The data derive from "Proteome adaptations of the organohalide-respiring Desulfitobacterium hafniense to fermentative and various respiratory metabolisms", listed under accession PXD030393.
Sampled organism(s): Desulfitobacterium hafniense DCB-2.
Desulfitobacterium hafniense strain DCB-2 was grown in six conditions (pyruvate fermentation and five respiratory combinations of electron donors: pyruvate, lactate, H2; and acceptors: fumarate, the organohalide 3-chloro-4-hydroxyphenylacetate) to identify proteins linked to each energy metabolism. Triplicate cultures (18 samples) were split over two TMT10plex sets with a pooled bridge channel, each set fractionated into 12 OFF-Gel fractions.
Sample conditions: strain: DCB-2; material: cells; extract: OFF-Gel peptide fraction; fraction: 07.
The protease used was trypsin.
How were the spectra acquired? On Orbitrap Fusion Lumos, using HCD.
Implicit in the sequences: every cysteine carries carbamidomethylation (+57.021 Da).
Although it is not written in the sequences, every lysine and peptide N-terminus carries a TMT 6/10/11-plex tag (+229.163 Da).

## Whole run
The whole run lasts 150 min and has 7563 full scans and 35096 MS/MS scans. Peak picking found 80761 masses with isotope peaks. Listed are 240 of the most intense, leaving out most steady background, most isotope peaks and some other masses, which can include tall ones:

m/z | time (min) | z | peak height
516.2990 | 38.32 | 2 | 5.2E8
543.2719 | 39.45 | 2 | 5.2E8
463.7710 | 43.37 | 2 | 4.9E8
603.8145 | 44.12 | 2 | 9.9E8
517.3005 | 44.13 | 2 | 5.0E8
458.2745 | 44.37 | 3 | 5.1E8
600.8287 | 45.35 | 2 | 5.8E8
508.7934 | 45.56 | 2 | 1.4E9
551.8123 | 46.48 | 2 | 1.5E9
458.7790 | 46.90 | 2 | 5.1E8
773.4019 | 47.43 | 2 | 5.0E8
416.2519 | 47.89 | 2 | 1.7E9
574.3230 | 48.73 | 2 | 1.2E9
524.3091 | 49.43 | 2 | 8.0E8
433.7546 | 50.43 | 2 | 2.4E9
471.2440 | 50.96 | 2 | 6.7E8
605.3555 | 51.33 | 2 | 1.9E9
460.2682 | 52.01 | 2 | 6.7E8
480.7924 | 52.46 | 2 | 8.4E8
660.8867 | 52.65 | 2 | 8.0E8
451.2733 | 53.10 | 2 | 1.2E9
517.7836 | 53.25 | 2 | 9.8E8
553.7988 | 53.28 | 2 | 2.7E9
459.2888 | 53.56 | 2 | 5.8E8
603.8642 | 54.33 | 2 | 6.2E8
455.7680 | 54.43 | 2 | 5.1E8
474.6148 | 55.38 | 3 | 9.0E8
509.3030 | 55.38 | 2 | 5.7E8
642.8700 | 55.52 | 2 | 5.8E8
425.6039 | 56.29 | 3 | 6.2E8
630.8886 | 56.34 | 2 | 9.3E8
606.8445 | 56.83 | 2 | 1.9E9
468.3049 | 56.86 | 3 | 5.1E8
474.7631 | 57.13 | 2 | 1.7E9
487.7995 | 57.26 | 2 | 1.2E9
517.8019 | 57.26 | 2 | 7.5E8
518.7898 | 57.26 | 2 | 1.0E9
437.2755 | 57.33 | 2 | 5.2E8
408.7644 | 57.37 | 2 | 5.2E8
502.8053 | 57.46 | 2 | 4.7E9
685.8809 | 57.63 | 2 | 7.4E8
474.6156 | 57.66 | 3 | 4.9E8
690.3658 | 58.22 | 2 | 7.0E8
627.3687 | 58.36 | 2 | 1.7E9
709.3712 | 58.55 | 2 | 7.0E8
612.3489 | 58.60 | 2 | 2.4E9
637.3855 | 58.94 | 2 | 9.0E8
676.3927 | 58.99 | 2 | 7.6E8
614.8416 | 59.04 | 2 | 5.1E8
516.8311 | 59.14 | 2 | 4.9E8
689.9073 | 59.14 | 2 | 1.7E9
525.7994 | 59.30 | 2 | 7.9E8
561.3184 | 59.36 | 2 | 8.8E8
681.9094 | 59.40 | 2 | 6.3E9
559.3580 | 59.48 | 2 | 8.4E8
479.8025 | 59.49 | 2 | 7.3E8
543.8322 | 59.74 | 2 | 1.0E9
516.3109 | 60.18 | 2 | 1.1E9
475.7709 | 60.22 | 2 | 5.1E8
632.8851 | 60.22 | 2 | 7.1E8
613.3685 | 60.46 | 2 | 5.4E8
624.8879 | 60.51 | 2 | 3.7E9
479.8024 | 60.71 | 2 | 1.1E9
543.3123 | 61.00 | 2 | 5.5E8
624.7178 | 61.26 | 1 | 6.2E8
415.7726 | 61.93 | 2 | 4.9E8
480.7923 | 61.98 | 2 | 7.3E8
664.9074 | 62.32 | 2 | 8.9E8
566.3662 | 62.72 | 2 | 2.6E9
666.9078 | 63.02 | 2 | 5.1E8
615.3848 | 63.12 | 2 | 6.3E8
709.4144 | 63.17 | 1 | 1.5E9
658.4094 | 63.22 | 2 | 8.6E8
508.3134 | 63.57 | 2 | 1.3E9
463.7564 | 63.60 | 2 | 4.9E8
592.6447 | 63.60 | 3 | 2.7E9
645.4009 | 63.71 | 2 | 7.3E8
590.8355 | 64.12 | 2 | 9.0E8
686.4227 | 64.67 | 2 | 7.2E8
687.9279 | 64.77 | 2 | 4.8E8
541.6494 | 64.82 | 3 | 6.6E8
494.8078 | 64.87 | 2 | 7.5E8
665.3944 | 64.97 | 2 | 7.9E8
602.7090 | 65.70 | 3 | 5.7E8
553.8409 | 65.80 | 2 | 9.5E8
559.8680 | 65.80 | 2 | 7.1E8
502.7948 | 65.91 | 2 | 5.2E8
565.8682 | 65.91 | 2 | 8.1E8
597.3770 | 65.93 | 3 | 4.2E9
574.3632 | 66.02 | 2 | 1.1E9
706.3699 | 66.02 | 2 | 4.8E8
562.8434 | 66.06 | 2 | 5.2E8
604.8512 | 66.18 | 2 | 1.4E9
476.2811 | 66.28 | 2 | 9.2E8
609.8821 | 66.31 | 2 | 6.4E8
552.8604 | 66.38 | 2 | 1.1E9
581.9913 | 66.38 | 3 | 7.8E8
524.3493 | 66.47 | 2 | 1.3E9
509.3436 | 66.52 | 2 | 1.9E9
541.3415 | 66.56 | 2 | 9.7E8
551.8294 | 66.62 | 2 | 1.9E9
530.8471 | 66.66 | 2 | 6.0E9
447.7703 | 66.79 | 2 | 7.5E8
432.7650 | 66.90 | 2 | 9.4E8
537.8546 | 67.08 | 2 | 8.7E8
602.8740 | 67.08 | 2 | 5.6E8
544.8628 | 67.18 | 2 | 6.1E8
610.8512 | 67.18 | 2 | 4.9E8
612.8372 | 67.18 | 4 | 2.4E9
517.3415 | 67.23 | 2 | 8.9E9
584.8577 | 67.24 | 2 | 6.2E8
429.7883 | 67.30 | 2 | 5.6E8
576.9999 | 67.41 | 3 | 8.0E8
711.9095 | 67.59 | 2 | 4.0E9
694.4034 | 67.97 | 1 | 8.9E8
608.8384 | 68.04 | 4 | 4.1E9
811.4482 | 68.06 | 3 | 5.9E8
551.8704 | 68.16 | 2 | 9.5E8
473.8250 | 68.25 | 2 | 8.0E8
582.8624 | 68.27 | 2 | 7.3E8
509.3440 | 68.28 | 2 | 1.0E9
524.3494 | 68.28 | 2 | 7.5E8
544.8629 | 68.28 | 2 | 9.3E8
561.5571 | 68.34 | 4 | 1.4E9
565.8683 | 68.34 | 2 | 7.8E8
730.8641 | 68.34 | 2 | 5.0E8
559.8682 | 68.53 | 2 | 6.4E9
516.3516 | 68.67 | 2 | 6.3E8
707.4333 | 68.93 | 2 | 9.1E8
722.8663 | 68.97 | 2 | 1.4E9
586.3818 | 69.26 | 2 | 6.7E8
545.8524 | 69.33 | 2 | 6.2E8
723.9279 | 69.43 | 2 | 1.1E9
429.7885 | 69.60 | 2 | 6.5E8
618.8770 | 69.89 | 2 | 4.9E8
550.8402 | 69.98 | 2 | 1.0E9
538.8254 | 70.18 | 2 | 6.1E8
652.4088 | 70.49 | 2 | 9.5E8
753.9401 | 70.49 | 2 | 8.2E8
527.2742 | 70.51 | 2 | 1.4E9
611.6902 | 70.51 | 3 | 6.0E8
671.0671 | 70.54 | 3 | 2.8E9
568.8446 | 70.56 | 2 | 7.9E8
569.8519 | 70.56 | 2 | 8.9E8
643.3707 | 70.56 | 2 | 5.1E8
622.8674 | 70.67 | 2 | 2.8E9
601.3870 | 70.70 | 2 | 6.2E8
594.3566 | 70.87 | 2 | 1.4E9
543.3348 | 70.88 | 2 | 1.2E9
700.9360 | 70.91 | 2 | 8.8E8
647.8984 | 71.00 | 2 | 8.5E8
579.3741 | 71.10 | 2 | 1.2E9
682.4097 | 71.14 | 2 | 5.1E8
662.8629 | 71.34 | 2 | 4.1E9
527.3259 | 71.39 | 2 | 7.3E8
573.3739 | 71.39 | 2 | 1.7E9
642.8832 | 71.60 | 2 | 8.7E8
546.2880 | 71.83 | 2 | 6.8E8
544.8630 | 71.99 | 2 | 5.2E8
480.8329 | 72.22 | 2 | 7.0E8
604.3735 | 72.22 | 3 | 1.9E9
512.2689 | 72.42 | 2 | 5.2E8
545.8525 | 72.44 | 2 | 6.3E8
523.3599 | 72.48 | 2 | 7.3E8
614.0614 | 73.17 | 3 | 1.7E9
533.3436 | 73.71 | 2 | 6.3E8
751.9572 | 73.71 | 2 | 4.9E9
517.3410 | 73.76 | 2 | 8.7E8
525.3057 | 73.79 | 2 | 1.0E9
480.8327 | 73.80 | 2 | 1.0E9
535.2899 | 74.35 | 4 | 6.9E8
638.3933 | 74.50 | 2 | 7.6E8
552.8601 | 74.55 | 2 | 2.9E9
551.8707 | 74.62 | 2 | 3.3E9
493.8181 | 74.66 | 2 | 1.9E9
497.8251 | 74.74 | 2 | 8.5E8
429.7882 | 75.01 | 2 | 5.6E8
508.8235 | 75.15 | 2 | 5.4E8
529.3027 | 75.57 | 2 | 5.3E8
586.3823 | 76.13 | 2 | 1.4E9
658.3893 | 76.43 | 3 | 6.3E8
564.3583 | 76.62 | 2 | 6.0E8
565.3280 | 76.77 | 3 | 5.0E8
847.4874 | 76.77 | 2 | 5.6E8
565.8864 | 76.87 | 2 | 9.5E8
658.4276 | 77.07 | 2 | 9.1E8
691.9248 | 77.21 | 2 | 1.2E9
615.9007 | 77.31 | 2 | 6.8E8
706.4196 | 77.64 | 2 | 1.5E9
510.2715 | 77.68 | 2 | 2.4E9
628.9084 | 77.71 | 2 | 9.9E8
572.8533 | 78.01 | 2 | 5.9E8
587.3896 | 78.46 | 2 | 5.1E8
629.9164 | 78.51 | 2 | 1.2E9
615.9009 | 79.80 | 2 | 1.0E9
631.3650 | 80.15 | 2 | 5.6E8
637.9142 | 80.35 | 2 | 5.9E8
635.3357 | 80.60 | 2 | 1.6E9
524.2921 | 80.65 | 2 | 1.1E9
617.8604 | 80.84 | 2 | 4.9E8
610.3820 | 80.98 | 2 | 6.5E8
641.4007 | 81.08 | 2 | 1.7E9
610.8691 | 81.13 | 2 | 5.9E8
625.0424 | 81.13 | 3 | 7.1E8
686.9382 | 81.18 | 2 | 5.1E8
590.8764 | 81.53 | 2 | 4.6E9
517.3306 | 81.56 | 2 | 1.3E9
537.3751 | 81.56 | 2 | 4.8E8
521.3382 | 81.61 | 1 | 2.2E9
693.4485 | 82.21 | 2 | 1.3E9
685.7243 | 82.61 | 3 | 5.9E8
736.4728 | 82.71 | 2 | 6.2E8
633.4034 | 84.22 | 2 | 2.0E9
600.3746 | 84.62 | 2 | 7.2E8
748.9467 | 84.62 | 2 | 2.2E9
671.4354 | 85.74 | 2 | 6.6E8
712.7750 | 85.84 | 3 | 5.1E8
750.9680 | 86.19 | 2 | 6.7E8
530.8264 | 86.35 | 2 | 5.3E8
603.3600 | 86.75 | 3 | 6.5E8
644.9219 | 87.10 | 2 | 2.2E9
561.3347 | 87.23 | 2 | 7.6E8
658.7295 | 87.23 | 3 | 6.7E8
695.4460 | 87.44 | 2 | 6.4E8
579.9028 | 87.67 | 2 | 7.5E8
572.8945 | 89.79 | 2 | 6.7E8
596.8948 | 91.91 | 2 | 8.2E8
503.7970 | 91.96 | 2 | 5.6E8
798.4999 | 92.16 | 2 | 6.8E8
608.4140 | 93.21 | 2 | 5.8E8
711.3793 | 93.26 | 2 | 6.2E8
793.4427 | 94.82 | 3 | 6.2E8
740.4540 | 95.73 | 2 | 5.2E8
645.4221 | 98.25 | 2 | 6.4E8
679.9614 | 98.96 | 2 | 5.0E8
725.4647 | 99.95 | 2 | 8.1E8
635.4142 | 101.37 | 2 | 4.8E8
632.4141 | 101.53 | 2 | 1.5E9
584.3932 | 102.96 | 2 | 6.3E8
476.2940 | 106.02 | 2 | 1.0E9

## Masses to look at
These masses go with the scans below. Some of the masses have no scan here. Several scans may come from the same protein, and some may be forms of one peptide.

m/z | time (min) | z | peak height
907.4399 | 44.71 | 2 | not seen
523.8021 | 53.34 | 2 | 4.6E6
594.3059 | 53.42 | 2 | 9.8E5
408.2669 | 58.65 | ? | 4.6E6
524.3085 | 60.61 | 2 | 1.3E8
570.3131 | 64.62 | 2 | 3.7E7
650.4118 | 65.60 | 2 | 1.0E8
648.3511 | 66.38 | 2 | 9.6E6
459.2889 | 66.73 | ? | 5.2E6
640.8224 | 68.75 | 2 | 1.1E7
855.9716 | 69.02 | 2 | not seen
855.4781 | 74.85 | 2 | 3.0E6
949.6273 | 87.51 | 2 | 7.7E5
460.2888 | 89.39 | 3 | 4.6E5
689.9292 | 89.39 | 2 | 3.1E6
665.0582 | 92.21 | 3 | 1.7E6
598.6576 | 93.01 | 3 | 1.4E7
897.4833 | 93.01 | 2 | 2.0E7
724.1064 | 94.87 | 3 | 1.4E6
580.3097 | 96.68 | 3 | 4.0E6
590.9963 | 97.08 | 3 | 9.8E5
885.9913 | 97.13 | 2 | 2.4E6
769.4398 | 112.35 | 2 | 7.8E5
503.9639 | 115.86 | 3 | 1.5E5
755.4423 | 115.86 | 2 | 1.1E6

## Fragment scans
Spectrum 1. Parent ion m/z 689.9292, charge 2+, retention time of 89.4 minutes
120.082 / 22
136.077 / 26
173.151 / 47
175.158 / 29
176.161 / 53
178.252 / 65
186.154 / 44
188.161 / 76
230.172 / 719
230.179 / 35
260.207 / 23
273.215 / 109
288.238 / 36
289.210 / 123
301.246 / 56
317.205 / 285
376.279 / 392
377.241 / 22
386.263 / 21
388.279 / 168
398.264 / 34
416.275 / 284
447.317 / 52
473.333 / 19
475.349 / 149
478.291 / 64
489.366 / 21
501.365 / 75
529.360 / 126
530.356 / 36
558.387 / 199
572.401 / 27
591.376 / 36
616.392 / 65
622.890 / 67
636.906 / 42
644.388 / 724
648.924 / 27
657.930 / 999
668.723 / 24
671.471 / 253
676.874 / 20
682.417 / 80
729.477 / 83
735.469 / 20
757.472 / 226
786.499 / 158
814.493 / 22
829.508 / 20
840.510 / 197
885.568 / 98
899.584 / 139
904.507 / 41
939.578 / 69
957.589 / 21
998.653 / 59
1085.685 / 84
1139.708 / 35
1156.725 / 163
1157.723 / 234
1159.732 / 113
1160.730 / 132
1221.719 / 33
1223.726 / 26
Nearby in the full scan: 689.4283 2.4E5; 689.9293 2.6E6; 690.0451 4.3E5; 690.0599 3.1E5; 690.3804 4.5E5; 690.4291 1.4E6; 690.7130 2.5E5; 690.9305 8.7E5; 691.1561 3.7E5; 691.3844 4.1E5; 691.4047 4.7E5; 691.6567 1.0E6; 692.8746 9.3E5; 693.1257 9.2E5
Best match: SVIDLM[Oxidation]VK (almost certain)
From: [Ribosomal protein bS18]-alanine N-acetyltransferase (Dhaf_1392, B8G2D0)
Interpreted peaks: y1 376.28 | y2 475.35 | y4 735.47 | b1 317.21 | b2 416.28 | b3 529.36 | b4 644.39 | b5 757.47 | b6 904.51 | y3-CH4SO 558.39 | y4-CH4SO 671.47 | y5-CH4SO 786.50 | y6-CH4SO 899.58 | y7-CH4SO 998.65 | b2-H2O 398.26 | b6-CH4SO 840.51 | b7-CH4SO 939.58 | a1 289.21 | a2 388.28 | a3 501.37 | a4 616.39 | a5 729.48 | precursor-CH4SO++ 657.93 | intact tag 230.17

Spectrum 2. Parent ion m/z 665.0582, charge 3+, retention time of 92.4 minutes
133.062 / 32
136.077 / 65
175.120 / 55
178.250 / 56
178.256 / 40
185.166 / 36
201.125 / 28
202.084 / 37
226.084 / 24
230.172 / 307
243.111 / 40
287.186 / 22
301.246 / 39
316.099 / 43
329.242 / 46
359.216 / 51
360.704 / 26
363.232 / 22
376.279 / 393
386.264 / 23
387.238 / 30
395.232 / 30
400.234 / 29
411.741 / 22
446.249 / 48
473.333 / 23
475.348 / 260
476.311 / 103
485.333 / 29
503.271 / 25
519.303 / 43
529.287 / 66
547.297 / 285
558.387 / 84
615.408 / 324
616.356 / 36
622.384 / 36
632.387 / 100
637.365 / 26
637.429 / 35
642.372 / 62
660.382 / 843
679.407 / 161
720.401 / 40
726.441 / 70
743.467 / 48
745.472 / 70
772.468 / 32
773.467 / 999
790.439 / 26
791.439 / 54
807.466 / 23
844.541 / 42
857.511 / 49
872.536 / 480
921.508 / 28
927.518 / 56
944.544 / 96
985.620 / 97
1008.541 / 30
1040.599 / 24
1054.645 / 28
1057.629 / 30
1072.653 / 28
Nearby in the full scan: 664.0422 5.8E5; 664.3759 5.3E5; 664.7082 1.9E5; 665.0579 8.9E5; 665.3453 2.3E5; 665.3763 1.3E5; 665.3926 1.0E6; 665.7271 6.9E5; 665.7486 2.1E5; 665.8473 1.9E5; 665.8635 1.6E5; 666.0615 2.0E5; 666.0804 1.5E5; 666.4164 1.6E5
Best match: ESTLLVLSNQGM[Oxidation]VK (almost certain)
From: Transcriptional regulator, Crp/Fnr family (Dhaf_3071, B8G033)
Interpreted peaks: y1 376.28 | y2 475.35 | y3 622.38 | y4 679.41 | y5 807.47 | y6 921.51 | y7 1008.54 | b1 359.22 | b2 446.25 | b3 547.30 | b4 660.38 | b5 773.47 | b6 872.54 | b7 985.62 | b8 1072.65 | y3-CH4SO 558.39 | y4-CH4SO 615.41 | y5-CH4SO 743.47 | y5-NH3 790.44 | y6-CH4SO 857.51 | y7-CH4SO 944.54 | y8-CH4SO 1057.63 | b3-H2O 529.29 | b4-H2O 642.37 | b8-H2O 1054.65 | a3 519.30 | a4 632.39 | a5 745.47 | a6 844.54 | LS internal 201.13 | SN internal 202.08 | NQ internal 243.11 | intact tag 230.17

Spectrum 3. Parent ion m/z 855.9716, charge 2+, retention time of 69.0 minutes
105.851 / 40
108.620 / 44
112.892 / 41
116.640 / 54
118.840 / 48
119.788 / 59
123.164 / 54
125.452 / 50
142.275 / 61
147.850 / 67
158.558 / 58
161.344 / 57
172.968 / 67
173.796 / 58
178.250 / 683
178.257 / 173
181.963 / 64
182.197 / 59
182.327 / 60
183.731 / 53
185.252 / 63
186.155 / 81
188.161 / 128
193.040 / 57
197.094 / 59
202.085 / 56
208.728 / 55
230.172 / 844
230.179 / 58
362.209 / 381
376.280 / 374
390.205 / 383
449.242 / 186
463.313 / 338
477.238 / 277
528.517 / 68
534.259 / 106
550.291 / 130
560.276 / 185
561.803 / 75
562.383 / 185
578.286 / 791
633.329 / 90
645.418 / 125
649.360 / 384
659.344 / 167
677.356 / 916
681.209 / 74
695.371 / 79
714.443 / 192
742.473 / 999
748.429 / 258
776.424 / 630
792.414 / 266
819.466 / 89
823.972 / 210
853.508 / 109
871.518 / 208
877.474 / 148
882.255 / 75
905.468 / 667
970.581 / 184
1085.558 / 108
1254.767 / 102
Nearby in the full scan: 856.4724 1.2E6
Best match: CSTVVEPM[Oxidation]VSK (almost certain)
From: Valine--tRNA ligase (valS, B8FVG4)
Interpreted peaks: y1 376.28 | y2 463.31 | y3 562.38 | b1 390.21 | b2 477.24 | b3 578.29 | b4 677.36 | b5 776.42 | b6 905.47 | y4-CH4SO 645.42 | y5-CH4SO 742.47 | y6-CH4SO 871.52 | y7-CH4SO 970.58 | b3-H2O 560.28 | b4-H2O 659.34 | b8-CH4SO 1085.56 | a1 362.21 | a2 449.24 | a3 550.29 | a4 649.36 | a5 748.43 | a6 877.47 | precursor-CH4SO++ 823.97 | intact tag 230.17

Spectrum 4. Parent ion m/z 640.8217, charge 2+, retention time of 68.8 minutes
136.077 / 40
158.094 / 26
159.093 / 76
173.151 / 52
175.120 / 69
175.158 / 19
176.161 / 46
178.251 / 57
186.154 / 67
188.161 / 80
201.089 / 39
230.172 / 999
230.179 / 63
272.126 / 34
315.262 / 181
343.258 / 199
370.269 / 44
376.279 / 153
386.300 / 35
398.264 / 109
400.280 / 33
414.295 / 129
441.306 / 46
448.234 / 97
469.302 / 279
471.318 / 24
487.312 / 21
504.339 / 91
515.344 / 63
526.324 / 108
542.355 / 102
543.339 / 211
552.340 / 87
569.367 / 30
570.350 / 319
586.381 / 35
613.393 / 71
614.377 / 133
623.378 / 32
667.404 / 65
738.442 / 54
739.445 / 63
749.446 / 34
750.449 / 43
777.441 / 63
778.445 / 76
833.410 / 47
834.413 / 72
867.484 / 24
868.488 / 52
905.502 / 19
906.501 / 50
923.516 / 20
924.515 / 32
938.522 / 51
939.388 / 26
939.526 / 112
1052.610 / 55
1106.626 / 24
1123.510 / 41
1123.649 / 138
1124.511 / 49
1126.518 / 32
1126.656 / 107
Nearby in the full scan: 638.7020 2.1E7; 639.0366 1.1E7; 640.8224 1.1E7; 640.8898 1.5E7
Best match: LGASCDWSR (highly likely)
From: Valine--tRNA ligase (valS, B8FVG4)
Interpreted peaks: y1 175.12 | y3 448.23 | b1 343.26 | b2 400.28 | b3 471.32 | b6 833.41 | y1-NH3 158.09 | a1 315.26 | immonium W 159.09 | intact tag 230.17
Probable co-eluting peptide: LAEAYQK (2+), giving y1 376.28 | b2 414.30 | y2 504.34 | b3 543.34 | b4 614.38 | y3 667.40 | y4 738.44 | b5 777.44 | y5 867.48 | b6 905.50 | y6 938.52

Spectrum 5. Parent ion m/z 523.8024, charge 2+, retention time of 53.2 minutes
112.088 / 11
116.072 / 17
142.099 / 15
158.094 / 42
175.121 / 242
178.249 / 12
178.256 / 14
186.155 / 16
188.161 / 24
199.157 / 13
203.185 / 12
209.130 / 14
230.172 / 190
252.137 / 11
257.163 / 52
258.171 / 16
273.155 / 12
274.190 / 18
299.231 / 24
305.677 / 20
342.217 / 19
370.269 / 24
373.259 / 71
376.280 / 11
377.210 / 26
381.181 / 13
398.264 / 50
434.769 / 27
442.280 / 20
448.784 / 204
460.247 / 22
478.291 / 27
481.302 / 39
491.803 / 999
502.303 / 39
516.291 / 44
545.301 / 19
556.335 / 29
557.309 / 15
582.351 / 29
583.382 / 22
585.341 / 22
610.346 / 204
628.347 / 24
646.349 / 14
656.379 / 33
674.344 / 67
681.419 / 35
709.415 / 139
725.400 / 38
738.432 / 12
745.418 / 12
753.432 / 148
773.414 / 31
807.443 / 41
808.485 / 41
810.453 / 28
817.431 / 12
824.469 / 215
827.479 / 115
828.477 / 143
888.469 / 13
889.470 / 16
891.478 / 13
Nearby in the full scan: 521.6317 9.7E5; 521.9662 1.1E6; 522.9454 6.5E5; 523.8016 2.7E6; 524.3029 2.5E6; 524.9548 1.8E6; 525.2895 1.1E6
Best match: PAM[Oxidation]EVVR (almost certain)
From: Valine--tRNA ligase (valS, B8FVG4)
Interpreted peaks: y1 175.12 | y2 274.19 | y3 373.26 | y4 502.30 | b2 398.26 | b3 545.30 | b4 674.34 | b5 773.41 | y1-NH3 158.09 | y2-NH3 257.16 | y5-CH4SO 585.34 | y6-CH4SO 656.38 | b3-CH4SO 481.30 | b4-CH4SO 610.35 | b5-CH4SO 709.42 | b6-CH4SO 808.49 | a1 299.23 | a2 370.27 | a4 646.35 | a5 745.42 | precursor-CH4SO++ 491.80 | immonium R-NH3 112.09 | intact tag 230.17

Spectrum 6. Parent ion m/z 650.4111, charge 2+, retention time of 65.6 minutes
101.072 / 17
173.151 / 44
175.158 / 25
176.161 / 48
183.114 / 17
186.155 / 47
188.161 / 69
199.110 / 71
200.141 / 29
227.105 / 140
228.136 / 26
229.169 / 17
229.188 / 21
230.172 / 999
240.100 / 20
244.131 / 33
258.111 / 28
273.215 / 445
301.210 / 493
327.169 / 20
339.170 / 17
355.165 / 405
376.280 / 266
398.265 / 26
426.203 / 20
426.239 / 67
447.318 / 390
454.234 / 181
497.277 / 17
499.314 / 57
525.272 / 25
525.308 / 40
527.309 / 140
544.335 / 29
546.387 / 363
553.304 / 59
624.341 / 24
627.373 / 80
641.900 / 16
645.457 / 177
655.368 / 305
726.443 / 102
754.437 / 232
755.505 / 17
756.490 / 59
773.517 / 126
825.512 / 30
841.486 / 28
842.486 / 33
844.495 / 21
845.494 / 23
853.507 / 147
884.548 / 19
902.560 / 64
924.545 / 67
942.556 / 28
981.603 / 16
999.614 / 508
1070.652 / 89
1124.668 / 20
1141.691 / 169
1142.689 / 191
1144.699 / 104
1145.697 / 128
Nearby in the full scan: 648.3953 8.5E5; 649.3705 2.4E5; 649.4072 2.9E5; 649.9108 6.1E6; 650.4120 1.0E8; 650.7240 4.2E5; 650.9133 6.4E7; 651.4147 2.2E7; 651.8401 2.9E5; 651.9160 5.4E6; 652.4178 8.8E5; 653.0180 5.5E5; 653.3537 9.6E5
Best match: APEQVVAK (almost certain)
From: Valine--tRNA ligase (valS, B8FVG4)
Interpreted peaks: y1 376.28 | y2 447.32 | y3 546.39 | y4 645.46 | y5 773.52 | y6 902.56 | y7 999.61 | b1 301.21 | b2 398.27 | b3 527.31 | b4 655.37 | b5 754.44 | b6 853.51 | b7 924.55 | y5-NH3 756.49 | y6-H2O 884.55 | y7-H2O 981.60 | a1 273.22 | a3 499.31 | a4 627.37 | a5 726.44 | a6 825.51 | precursor-NH3++ 641.90 | PE-CO internal 199.11 | QV-CO internal 200.14 | PE internal 227.11 | QV internal 228.14 | EQ-H2O internal 240.10 | EQ internal 258.11 | PEQ internal 355.17 | PEQV internal 454.23 | PEQVV internal 553.30 | PEQVVA internal 624.34 | immonium Q 101.07 | intact tag 230.17

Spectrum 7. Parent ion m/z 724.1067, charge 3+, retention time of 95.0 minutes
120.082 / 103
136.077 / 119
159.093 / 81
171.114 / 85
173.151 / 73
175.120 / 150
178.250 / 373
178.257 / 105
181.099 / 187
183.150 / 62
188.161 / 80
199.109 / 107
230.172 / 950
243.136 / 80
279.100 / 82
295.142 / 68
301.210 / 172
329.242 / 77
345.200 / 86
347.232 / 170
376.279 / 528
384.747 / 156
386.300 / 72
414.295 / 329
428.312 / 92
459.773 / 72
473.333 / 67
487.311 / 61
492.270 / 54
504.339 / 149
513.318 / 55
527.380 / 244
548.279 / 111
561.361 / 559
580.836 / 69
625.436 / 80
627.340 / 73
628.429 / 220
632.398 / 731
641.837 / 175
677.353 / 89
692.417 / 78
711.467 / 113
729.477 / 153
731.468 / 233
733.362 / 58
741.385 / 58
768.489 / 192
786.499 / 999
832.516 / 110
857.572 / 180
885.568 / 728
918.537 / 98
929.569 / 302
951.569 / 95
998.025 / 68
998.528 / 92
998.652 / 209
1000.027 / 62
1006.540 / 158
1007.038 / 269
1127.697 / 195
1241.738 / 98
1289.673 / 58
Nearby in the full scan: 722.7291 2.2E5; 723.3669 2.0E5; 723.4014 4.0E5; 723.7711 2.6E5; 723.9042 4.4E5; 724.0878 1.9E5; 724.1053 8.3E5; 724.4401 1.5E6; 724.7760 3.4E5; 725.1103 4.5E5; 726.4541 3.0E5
Best match: AILTTGVIENPTVAGQK (almost certain)
From: 40-residue YVTN family beta-propeller repeat protein (Dhaf_0895, B8FY71)
Interpreted peaks: y1 376.28 | y2 504.34 | y3 561.36 | y4 632.40 | y5 731.47 | y6 832.52 | y7 929.57 | b1 301.21 | b2 414.30 | b3 527.38 | b4 628.43 | b5 729.48 | b6 786.50 | b7 885.57 | b8 998.65 | b9 1127.70 | b10 1241.74 | y2-NH3 487.31 | b5-H2O 711.47 | b6-H2O 768.49 | a2 386.30 | a7 857.57 | VA internal 171.11 | PT-H2O internal 181.10 | PT internal 199.11 | IE internal 243.14 | intact tag 230.17

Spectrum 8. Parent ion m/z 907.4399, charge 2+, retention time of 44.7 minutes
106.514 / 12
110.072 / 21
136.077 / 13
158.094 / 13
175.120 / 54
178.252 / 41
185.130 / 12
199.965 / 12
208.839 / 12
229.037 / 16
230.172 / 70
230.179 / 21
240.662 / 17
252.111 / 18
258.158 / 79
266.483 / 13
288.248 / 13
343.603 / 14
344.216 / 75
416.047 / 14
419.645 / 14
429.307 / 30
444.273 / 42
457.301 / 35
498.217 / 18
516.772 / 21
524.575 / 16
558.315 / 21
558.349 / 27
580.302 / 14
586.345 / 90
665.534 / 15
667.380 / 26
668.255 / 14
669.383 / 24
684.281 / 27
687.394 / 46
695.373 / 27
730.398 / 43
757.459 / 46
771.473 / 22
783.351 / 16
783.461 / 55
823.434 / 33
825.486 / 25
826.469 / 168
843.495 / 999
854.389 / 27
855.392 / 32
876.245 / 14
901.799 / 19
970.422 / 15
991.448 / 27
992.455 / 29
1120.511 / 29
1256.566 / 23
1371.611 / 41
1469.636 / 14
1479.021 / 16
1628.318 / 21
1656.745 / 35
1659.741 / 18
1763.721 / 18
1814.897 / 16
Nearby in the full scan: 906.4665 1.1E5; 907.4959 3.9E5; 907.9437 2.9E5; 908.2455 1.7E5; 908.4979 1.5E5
Best match: VDNHQHAVGECYR (highly likely)
From: Valine--tRNA ligase (valS, B8FVG4)
Interpreted peaks: y1 175.12 | y3 498.22 | y5 684.28 | y6 783.35 | y7 854.39 | y8 991.45 | y10 1256.57 | b2 444.27 | b3 558.32 | b4 695.37 | b5 823.43 | y1-NH3 158.09 | a4 667.38 | immonium H 110.07 | immonium Y 136.08 | intact tag 230.17 | y8 isotope 992.46

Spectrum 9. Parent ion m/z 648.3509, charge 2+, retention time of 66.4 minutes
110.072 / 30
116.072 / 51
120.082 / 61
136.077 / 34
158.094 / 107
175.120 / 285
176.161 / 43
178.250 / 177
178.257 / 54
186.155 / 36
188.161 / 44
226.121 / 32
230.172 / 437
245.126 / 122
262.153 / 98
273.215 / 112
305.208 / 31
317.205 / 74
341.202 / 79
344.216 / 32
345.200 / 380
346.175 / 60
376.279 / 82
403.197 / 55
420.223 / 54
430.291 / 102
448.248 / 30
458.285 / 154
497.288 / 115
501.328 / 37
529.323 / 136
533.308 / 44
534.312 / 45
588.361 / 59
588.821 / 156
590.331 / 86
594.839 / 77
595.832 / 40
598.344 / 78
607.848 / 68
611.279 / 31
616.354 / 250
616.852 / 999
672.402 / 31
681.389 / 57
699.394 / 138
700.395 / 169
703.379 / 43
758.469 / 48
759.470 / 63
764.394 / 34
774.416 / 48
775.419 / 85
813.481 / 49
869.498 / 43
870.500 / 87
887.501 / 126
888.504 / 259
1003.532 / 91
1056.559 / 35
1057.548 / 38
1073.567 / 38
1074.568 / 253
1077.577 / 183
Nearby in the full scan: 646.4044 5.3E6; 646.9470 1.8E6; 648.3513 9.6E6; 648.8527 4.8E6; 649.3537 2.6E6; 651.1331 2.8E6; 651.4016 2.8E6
Best match: DLASM[Oxidation]IGTSR (almost certain)
From: Transcriptional regulator, Crp/Fnr family (Dhaf_3071, B8G033)
Interpreted peaks: y1 175.12 | y2 262.15 | y4 420.22 | y5 533.31 | b1 345.20 | b2 458.29 | b3 529.32 | b4 616.35 | y1-NH3 158.09 | y2-NH3 245.13 | y3-NH3 346.18 | y4-NH3 403.20 | y7-CH4SO 703.38 | y8-CH4SO 774.42 | y9-CH4SO 887.50 | b4-H2O 598.34 | b5-CH4SO 699.39 | b7-CH4SO 869.50 | a1 317.21 | a2 430.29 | a3 501.33 | a4 588.36 | intact tag 230.17

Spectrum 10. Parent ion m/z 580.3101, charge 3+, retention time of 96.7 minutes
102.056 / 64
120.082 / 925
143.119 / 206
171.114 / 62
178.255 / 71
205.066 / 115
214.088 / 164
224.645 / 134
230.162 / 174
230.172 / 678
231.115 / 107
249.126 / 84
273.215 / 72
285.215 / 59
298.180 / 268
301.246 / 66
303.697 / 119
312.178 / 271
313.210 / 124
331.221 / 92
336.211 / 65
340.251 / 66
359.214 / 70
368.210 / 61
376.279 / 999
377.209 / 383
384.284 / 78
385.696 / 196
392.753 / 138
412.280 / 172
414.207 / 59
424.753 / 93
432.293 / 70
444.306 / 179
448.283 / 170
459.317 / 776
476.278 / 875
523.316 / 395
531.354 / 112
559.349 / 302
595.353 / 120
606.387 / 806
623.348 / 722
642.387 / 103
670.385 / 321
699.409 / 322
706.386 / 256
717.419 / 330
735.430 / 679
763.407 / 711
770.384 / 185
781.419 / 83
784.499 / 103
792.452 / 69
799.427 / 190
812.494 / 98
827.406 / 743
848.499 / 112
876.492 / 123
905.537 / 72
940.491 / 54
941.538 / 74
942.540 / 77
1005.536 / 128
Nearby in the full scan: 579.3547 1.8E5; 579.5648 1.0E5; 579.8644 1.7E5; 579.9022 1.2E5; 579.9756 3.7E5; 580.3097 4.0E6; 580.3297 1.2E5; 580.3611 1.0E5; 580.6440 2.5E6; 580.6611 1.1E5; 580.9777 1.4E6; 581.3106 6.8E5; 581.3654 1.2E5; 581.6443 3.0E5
Best match: M[Dioxidation]VFMGLEFM[Oxidation]K (about even); else MVFM[Dioxidation]GLEFM[Oxidation]K (less likely)
From: Valine--tRNA ligase (valS, B8FVG4)
Interpreted peaks (best match): y1 376.28 | y2 523.32 | y3 670.39 | y4 799.43 | b4 770.38 | b5 827.41 | b6 940.49 | y2-CH4SO 459.32 | y3-CH4SO 606.39 | y4-CH4SO 735.43 | y4-H2O 781.42 | y6-CH4SO 905.54 | immonium E 102.06 | immonium F 120.08 | intact tag 230.17

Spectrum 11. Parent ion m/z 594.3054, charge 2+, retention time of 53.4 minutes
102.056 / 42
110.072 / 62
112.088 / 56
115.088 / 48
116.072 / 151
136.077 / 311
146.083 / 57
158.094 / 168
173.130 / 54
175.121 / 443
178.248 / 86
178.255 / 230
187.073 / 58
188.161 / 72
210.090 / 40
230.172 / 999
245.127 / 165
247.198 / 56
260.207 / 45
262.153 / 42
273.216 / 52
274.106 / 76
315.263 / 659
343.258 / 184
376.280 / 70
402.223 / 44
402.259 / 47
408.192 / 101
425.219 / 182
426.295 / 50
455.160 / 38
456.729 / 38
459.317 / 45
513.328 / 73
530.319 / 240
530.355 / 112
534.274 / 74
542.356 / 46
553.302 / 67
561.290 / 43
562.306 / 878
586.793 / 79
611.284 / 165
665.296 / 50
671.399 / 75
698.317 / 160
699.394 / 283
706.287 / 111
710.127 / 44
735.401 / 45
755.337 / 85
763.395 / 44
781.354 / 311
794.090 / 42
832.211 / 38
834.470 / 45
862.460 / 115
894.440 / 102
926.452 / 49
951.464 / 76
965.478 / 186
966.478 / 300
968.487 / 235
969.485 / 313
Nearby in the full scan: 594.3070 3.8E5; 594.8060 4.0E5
Best match: IM[Oxidation]SGEYSR (almost certain)
From: Inner-membrane translocator (Dhaf_4552, B8FWQ5)
Interpreted peaks: y1 175.12 | y2 262.15 | y3 425.22 | y5 611.28 | y6 698.32 | b1 343.26 | b5 763.40 | b6 926.45 | y1-NH3 158.09 | y2-NH3 245.13 | y3-NH3 408.19 | y7-CH4SO 781.35 | b2-CH4SO 426.30 | b3-CH4SO 513.33 | b5-CH4SO 699.39 | b6-CH4SO 862.46 | a1 315.26 | a5 735.40 | precursor-CH4SO++ 562.31 | SGE internal 274.11 | immonium E 102.06 | immonium R-NH3 112.09 | immonium Y 136.08 | intact tag 230.17

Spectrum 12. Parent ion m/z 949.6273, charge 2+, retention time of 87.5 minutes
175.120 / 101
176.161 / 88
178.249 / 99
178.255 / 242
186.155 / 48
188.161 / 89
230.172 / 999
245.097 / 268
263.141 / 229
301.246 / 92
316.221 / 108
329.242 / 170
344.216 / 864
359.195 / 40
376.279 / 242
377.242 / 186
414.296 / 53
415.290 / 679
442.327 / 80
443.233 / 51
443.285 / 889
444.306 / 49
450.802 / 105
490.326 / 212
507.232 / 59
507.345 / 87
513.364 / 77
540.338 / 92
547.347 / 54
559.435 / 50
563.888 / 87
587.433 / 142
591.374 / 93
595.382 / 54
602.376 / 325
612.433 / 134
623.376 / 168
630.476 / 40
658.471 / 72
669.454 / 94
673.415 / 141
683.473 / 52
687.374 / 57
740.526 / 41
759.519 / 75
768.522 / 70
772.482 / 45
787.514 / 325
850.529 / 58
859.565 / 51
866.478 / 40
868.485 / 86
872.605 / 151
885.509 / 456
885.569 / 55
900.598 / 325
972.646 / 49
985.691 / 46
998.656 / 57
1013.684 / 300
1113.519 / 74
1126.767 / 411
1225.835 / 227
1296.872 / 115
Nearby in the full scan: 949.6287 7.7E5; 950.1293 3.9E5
Best match: KAEIILVAPEK (almost certain)
From: Valine--tRNA ligase (valS, B8FVG4)
Interpreted peaks: y1 376.28 | y3 602.38 | y4 673.42 | y5 772.48 | y6 885.57 | y6++ 443.29 | y7 998.66 | b1 587.43 | b2 658.47 | b3 787.51 | b4 900.60 | b5 1013.68 | b5++ 507.35 | b6 1126.77 | b6++ 563.89 | b7 1225.84 | b8 1296.87 | a1 559.44 | a2 630.48 | a3 759.52 | a4 872.61 | a5 985.69 | intact tag 230.17

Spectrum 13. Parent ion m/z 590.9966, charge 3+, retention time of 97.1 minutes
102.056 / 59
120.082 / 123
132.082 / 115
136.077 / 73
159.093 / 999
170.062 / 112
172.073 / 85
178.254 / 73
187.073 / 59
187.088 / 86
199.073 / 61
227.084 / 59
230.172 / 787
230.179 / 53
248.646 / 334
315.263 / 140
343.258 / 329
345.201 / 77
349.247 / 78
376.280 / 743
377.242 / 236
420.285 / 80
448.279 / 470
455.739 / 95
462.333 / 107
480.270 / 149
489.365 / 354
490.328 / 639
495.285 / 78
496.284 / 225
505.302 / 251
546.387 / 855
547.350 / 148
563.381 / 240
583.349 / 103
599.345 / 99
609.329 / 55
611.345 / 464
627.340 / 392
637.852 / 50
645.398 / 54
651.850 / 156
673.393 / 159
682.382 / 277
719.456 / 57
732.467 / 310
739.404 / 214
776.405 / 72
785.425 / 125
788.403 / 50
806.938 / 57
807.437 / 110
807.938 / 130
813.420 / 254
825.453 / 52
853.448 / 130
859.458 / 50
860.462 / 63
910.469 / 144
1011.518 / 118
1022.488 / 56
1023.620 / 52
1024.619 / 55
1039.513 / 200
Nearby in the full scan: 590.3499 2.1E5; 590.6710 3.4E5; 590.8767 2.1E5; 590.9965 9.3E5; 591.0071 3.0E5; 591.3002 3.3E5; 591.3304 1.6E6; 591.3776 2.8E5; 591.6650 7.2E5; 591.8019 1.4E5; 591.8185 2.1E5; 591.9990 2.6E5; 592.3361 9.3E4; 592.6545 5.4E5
Best match: FAYAGNGEWGLK (almost certain)
From: RNAP delta factor (Dhaf_4845, B8FZ88)
Interpreted peaks: y1 376.28 | y2 489.37 | y3 546.39 | y4 732.47 | b1 377.24 | b2 448.28 | b3 611.35 | b4 682.38 | b5 739.40 | b6 853.45 | b7 910.47 | b8 1039.51 | b8-NH3 1022.49 | a1 349.25 | a2 420.29 | a3 583.35 | a6 825.45 | a8 1011.52 | GN internal 172.07 | GE internal 187.07 | immonium E 102.06 | immonium F 120.08 | immonium Y 136.08 | immonium W 159.09 | intact tag 230.17

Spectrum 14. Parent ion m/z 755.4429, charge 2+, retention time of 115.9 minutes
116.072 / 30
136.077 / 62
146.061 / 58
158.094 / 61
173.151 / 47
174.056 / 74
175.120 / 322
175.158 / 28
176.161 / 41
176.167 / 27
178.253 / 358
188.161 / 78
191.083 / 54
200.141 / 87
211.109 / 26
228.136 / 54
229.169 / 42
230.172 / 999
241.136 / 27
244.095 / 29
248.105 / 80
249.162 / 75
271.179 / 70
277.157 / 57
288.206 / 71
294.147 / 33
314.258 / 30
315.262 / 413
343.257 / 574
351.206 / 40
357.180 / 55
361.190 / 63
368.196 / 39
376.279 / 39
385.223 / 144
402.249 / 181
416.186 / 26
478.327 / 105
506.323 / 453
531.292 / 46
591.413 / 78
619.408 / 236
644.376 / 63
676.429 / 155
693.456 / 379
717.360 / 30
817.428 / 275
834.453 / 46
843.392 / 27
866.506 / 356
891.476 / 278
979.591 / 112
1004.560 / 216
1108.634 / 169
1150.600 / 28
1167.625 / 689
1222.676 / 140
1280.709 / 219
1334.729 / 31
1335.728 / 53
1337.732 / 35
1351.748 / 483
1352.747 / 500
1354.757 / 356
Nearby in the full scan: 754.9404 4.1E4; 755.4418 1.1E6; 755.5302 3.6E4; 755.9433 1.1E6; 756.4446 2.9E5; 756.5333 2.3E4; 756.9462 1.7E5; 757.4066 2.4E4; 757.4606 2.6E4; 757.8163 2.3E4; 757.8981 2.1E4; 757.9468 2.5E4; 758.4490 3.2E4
Best match: IYLGW[Trp->Kynurenin]LENIR (highly likely)
From: Valine--tRNA ligase (valS, B8FVG4)
Interpreted peaks: y1 175.12 | y2 288.21 | y3 402.25 | y4 531.29 | y5 644.38 | y6 834.45 | y7 891.48 | y8 1004.56 | y9 1167.63 | b1 343.26 | b2 506.32 | b3 619.41 | b4 676.43 | b5 866.51 | b6 979.59 | b7 1108.63 | b8 1222.68 | y1-NH3 158.09 | y2-NH3 271.18 | y3-NH3 385.22 | y6-NH3 817.43 | y9-NH3 1150.60 | a1 315.26 | a2 478.33 | a3 591.41 | NI-CO internal 200.14 | NI internal 228.14 | EN internal 244.10 | GW[Trp->Kynurenin] internal 248.11 | YL-CO internal 249.16 | YL internal 277.16 | LEN internal 357.18 | LGW[Trp->Kynurenin] internal 361.19 | immonium Y 136.08 | intact tag 230.17

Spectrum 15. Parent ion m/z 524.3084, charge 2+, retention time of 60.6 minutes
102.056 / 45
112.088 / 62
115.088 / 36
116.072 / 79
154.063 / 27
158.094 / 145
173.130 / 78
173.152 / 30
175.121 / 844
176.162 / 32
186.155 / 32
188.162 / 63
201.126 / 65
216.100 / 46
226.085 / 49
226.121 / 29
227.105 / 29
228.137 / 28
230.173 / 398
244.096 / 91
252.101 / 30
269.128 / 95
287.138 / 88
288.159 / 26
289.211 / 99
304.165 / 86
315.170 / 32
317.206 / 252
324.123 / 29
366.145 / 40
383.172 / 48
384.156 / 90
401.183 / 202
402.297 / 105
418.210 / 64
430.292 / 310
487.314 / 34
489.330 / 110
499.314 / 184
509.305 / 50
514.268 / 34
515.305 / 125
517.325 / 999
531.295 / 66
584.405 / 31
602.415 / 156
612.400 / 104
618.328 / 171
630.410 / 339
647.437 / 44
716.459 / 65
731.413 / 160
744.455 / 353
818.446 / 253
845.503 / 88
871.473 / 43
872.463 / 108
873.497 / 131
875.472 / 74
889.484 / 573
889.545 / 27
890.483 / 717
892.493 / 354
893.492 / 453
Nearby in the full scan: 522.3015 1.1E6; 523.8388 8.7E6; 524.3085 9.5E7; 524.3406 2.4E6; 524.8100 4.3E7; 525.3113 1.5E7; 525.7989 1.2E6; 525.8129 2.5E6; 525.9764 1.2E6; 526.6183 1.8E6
Best match: SLSINER (almost certain)
From: Nitrite and sulphite reductase 4Fe-4S region (Dhaf_0868, B8FX45)
Interpreted peaks: y1 175.12 | y2 304.17 | y3 418.21 | y4 531.30 | y5 618.33 | y6 731.41 | b1 317.21 | b2 430.29 | b3 517.33 | b4 630.41 | b5 744.46 | b6 873.50 | y1-NH3 158.09 | y2-NH3 287.14 | y3-NH3 401.18 | y4-NH3 514.27 | b3-H2O 499.31 | b4-H2O 612.40 | a1 289.21 | a2 402.30 | a3 489.33 | a4 602.42 | a5 716.46 | a6 845.50 | precursor-H2O++ 515.31 | LS-CO internal 173.13 | LS internal 201.13 | NE-CO internal 216.10 | NE-H2O internal 226.09 | IN internal 228.14 | NE internal 244.10 | SIN internal 315.17 | immonium E 102.06 | immonium R-NH3 112.09 | intact tag 230.17

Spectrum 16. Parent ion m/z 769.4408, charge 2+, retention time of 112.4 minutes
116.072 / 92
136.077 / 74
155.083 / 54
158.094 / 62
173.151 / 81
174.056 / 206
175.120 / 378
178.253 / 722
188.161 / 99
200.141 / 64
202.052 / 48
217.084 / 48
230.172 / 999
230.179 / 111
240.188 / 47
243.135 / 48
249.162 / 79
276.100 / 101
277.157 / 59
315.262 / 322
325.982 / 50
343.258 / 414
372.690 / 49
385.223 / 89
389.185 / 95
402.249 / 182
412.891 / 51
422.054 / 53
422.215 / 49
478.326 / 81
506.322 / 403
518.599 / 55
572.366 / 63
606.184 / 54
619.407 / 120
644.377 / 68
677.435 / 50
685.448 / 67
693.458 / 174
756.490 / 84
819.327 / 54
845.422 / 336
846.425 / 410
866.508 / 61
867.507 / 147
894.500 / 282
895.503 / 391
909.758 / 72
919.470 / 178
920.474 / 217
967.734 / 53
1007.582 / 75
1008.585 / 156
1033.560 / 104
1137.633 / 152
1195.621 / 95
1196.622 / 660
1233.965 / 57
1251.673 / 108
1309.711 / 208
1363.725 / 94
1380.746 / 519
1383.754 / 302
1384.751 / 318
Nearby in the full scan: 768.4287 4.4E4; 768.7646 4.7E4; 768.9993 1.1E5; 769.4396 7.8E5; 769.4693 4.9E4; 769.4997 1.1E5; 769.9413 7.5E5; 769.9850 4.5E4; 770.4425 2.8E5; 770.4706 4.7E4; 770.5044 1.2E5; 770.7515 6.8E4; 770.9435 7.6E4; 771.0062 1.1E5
Compared with scan 14, this peptide measures about 28.00 Da heavier. Shared peaks include that scan's b1, b2, b3, y1, y3 and y5. Shifted by that mass: that scan's b5 to 894.50, b6 to 1007.58, y7 to 919.47, y9 to 1195.62.
Best match: IYLGW[Dioxidation]LENIR (highly likely)
From: Valine--tRNA ligase (valS, B8FVG4)
Interpreted peaks: y1 175.12 | y3 402.25 | y5 644.38 | y7 919.47 | y9 1195.62 | b1 343.26 | b2 506.32 | b3 619.41 | b5 894.50 | b6 1007.58 | y1-NH3 158.09 | y3-NH3 385.22 | y6-NH3 845.42 | a1 315.26 | a2 478.33 | a5 866.51 | LGW[Dioxidation] internal 389.19 | immonium Y 136.08 | intact tag 230.17

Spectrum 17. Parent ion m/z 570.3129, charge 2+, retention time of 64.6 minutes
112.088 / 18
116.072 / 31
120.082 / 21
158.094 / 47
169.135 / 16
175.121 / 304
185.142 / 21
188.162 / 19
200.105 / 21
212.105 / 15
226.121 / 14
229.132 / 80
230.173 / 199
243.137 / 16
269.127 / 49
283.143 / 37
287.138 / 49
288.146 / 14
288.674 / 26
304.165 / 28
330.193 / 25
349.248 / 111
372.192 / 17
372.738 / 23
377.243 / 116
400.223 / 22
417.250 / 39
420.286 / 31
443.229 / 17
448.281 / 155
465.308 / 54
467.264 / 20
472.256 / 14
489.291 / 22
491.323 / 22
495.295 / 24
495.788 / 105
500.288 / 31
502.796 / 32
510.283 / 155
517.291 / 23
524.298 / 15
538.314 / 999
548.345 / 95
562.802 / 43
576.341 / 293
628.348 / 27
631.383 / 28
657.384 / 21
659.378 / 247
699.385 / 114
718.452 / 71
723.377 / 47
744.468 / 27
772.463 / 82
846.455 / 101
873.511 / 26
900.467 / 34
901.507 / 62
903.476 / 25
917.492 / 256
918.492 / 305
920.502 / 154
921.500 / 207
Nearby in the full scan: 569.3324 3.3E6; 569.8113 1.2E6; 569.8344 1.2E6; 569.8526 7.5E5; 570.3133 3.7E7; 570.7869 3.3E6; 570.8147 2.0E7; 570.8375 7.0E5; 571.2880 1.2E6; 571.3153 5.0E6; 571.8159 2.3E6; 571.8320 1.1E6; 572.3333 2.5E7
Best match: FAQM[Oxidation]IER (almost certain)
From: Nitrite and sulphite reductase 4Fe-4S region (Dhaf_0868, B8FX45)
Interpreted peaks: y1 175.12 | y2 304.17 | y3 417.25 | b1 377.24 | b2 448.28 | b3 576.34 | b4 723.38 | y1-NH3 158.09 | y2-NH3 287.14 | y3-NH3 400.22 | y4-CH4SO 500.29 | y5-CH4SO 628.35 | y6-CH4SO 699.39 | b4-CH4SO 659.38 | b5-CH4SO 772.46 | b6-CH4SO 901.51 | a1 349.25 | a2 420.29 | a3 548.35 | precursor-CH4SO++ 538.31 | immonium R-NH3 112.09 | immonium F 120.08 | intact tag 230.17

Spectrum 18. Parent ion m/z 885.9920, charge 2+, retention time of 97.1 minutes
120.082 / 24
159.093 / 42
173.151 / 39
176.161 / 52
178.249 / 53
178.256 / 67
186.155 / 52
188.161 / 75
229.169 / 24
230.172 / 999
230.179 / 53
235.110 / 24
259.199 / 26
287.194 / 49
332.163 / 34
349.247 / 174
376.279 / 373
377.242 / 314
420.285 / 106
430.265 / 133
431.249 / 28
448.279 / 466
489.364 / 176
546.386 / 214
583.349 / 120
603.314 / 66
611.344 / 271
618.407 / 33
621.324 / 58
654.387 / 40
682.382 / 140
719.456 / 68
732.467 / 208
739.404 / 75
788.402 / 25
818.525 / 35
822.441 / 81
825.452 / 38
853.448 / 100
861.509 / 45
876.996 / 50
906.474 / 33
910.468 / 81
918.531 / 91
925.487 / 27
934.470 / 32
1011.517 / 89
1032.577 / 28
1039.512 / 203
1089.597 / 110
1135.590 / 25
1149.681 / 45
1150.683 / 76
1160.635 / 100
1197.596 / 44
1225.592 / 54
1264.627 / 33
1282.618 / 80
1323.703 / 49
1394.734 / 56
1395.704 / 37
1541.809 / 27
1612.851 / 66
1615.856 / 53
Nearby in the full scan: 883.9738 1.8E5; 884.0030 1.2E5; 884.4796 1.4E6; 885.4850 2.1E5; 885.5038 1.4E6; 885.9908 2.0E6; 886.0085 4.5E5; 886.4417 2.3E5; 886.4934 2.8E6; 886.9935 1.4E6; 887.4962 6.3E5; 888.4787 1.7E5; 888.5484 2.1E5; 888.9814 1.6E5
The same neutral mass as scan 13, at another charge and at about the same time. The peaks in common include scan 13's b5, b6, b7, b8, y1, y2, y3 and y4.
Best match: FAYAGNGEWGLK (almost certain)
From: RNAP delta factor (Dhaf_4845, B8FZ88)
Interpreted peaks: y1 376.28 | y2 489.36 | y3 546.39 | y4 732.47 | y5 861.51 | y6 918.53 | y7 1032.58 | y8 1089.60 | y9 1160.64 | y10 1323.70 | y11 1394.73 | b1 377.24 | b2 448.28 | b3 611.34 | b4 682.38 | b5 739.40 | b6 853.45 | b7 910.47 | b8 1039.51 | b9 1225.59 | b10 1282.62 | b11 1395.70 | b2-H2O 430.27 | a1 349.25 | a2 420.29 | a3 583.35 | a4 654.39 | a6 825.45 | a8 1011.52 | a9 1197.60 | AY internal 235.11 | immonium F 120.08 | immonium W 159.09 | intact tag 230.17

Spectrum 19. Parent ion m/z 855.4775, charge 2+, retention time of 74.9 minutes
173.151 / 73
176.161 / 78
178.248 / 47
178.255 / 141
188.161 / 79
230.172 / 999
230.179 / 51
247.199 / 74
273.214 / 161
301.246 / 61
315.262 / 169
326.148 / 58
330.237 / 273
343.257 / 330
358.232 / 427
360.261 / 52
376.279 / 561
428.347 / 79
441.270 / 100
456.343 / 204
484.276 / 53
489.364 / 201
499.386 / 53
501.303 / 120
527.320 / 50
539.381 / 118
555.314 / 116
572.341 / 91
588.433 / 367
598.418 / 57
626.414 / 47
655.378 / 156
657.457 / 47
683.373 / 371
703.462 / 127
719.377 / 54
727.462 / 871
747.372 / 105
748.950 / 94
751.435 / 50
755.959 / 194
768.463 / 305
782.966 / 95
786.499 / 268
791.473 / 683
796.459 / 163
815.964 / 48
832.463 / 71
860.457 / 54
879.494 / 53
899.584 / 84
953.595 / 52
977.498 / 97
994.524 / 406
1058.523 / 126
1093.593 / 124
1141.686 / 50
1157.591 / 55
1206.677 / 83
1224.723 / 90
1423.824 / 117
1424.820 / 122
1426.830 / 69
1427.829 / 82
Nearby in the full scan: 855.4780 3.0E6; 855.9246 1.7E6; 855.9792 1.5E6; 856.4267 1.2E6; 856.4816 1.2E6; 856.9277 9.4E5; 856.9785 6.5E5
Best match: QM[Oxidation]NQIM[Oxidation]DVIK (almost certain)
From: Valine--tRNA ligase (valS, B8FVG4)
Interpreted peaks: y1 376.28 | y2 489.36 | y3 588.43 | y4 703.46 | b1 358.23 | b4 747.37 | b5 860.46 | y5-CH4SO 786.50 | y6-CH4SO 899.58 | y8-CH4SO 1141.69 | b2-CH4SO 441.27 | b3-CH4SO 555.31 | b4-CH4SO 683.37 | b5-CH4SO 796.46 | b7-CH4SO 1058.52 | b8-CH4SO 1157.59 | a1 330.24 | a4 719.38 | a5 832.46 | intact tag 230.17

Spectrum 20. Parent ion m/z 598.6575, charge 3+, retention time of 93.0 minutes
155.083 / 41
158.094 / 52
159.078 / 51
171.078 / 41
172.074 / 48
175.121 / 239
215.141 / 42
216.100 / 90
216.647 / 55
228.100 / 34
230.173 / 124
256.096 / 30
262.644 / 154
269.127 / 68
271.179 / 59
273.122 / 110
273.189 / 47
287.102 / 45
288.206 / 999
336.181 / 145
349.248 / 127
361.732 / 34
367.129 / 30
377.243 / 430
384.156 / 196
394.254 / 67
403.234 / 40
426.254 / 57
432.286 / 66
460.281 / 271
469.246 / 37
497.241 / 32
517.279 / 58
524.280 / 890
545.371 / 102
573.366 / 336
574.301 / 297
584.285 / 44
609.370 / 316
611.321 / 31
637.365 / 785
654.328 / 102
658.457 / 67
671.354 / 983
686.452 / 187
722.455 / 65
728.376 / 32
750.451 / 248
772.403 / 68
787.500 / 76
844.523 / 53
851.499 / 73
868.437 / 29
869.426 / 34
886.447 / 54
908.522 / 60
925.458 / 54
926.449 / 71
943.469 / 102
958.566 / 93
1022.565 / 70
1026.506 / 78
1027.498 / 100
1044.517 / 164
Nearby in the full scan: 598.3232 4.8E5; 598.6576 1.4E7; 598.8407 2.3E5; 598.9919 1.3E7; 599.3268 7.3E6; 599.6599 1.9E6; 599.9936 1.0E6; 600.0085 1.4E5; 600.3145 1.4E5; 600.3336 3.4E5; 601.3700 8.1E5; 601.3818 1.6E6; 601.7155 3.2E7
Best match: FM[Oxidation]LITGNTPGNDLR (almost certain)
From: Valine--tRNA ligase (valS, B8FVG4)
Interpreted peaks: y1 175.12 | y2 288.21 | y3 403.23 | y4 517.28 | y5 574.30 | y6 671.35 | y6++ 336.18 | y7 772.40 | y8 886.45 | y9 943.47 | y10 1044.52 | b1 377.24 | b2 524.28 | b3 637.37 | b4 750.45 | b5 851.50 | b6 908.52 | b7 1022.57 | y1-NH3 158.09 | y2-NH3 271.18 | y6-NH3 654.33 | y8-H2O 868.44 | y8-NH3 869.43 | y9-H2O 925.46 | y9-NH3 926.45 | y10-H2O 1026.51 | y10-NH3 1027.50 | b2-CH4SO 460.28 | b3-CH4SO 573.37 | b4-CH4SO 686.45 | b5-CH4SO 787.50 | b6-CH4SO 844.52 | b7-CH4SO 958.57 | a1 349.25 | a3 609.37 | a4 722.46 | PG internal 155.08 | TG internal 159.08 | GN internal 172.07 | IT internal 215.14 | NT internal 216.10 | PGN internal 269.13 | TGN internal 273.12 | GND internal 287.10 | PGND internal 384.16 | PGNDL internal 497.24 | intact tag 230.17

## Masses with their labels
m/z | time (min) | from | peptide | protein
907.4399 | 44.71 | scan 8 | VDNHQHAVGECYR | valS
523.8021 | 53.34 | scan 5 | PAM[Oxidation]EVVR | valS
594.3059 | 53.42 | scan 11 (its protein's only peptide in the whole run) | IM[Oxidation]SGEYSR | Inner-membrane translocator (B8FWQ5) (rests on one peptide)
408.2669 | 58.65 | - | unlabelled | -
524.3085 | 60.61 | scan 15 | SLSINER | Nitrite and sulphite reductase 4Fe-4S region (B8FX45)
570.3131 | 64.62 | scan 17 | FAQM[Oxidation]IER | Nitrite and sulphite reductase 4Fe-4S region (B8FX45)
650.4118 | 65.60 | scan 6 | APEQVVAK | valS
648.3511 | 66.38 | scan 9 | DLASM[Oxidation]IGTSR | Transcriptional regulator, Crp/Fnr family (B8G033)
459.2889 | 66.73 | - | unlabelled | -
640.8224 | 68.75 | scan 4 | LGASCDWSR | valS
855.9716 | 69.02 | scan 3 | CSTVVEPM[Oxidation]VSK | valS
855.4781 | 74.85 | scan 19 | QM[Oxidation]NQIM[Oxidation]DVIK | valS
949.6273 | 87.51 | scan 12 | KAEIILVAPEK | valS
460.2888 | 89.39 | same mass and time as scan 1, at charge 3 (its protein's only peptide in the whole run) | SVIDLM[Oxidation]VK | [Ribosomal protein bS18]-alanine N-acetyltransferase (B8G2D0) (rests on one peptide)
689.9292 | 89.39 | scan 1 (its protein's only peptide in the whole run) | SVIDLM[Oxidation]VK | [Ribosomal protein bS18]-alanine N-acetyltransferase (B8G2D0) (rests on one peptide)
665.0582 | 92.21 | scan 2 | ESTLLVLSNQGM[Oxidation]VK | Transcriptional regulator, Crp/Fnr family (B8G033)
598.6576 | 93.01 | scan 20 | FM[Oxidation]LITGNTPGNDLR | valS
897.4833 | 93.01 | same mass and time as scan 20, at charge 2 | FM[Oxidation]LITGNTPGNDLR | valS
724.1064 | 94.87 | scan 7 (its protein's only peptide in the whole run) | AILTTGVIENPTVAGQK | 40-residue YVTN family beta-propeller repeat protein (B8FY71) (rests on one peptide)
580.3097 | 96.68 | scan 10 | M[Dioxidation]VFMGLEFM[Oxidation]K (site uncertain) | valS
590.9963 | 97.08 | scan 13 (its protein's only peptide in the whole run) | FAYAGNGEWGLK | RNAP delta factor (B8FZ88) (rests on one peptide)
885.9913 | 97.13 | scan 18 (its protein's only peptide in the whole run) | FAYAGNGEWGLK | RNAP delta factor (B8FZ88) (rests on one peptide)
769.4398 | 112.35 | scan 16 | IYLGW[Dioxidation]LENIR | valS
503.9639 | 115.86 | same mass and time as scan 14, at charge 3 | IYLGW[Trp->Kynurenin]LENIR | valS
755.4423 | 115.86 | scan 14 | IYLGW[Trp->Kynurenin]LENIR | valS

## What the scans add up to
- Scans 2 and 9: 2 peptides of Transcriptional regulator, Crp/Fnr family (Dhaf_3071, B8G033). These scans cover residues 100-113 and 180-189 of its 224 residues.
- Scans 3, 4, 5, 6, 8, 10, 12, 14, 16, 19 and 20: 10 peptides of Valine--tRNA ligase (valS, B8FVG4). These scans cover residues 137-145, 338-361, 373-379, 393-402, 498-507, 552-565, 725-734, 750-760 and 849-856 of its 881 residues.
- Scans 15 and 17: 2 peptides of Nitrite and sulphite reductase 4Fe-4S region (Dhaf_0868, B8FX45). These scans cover residues 2-8 and 334-340 of its 352 residues.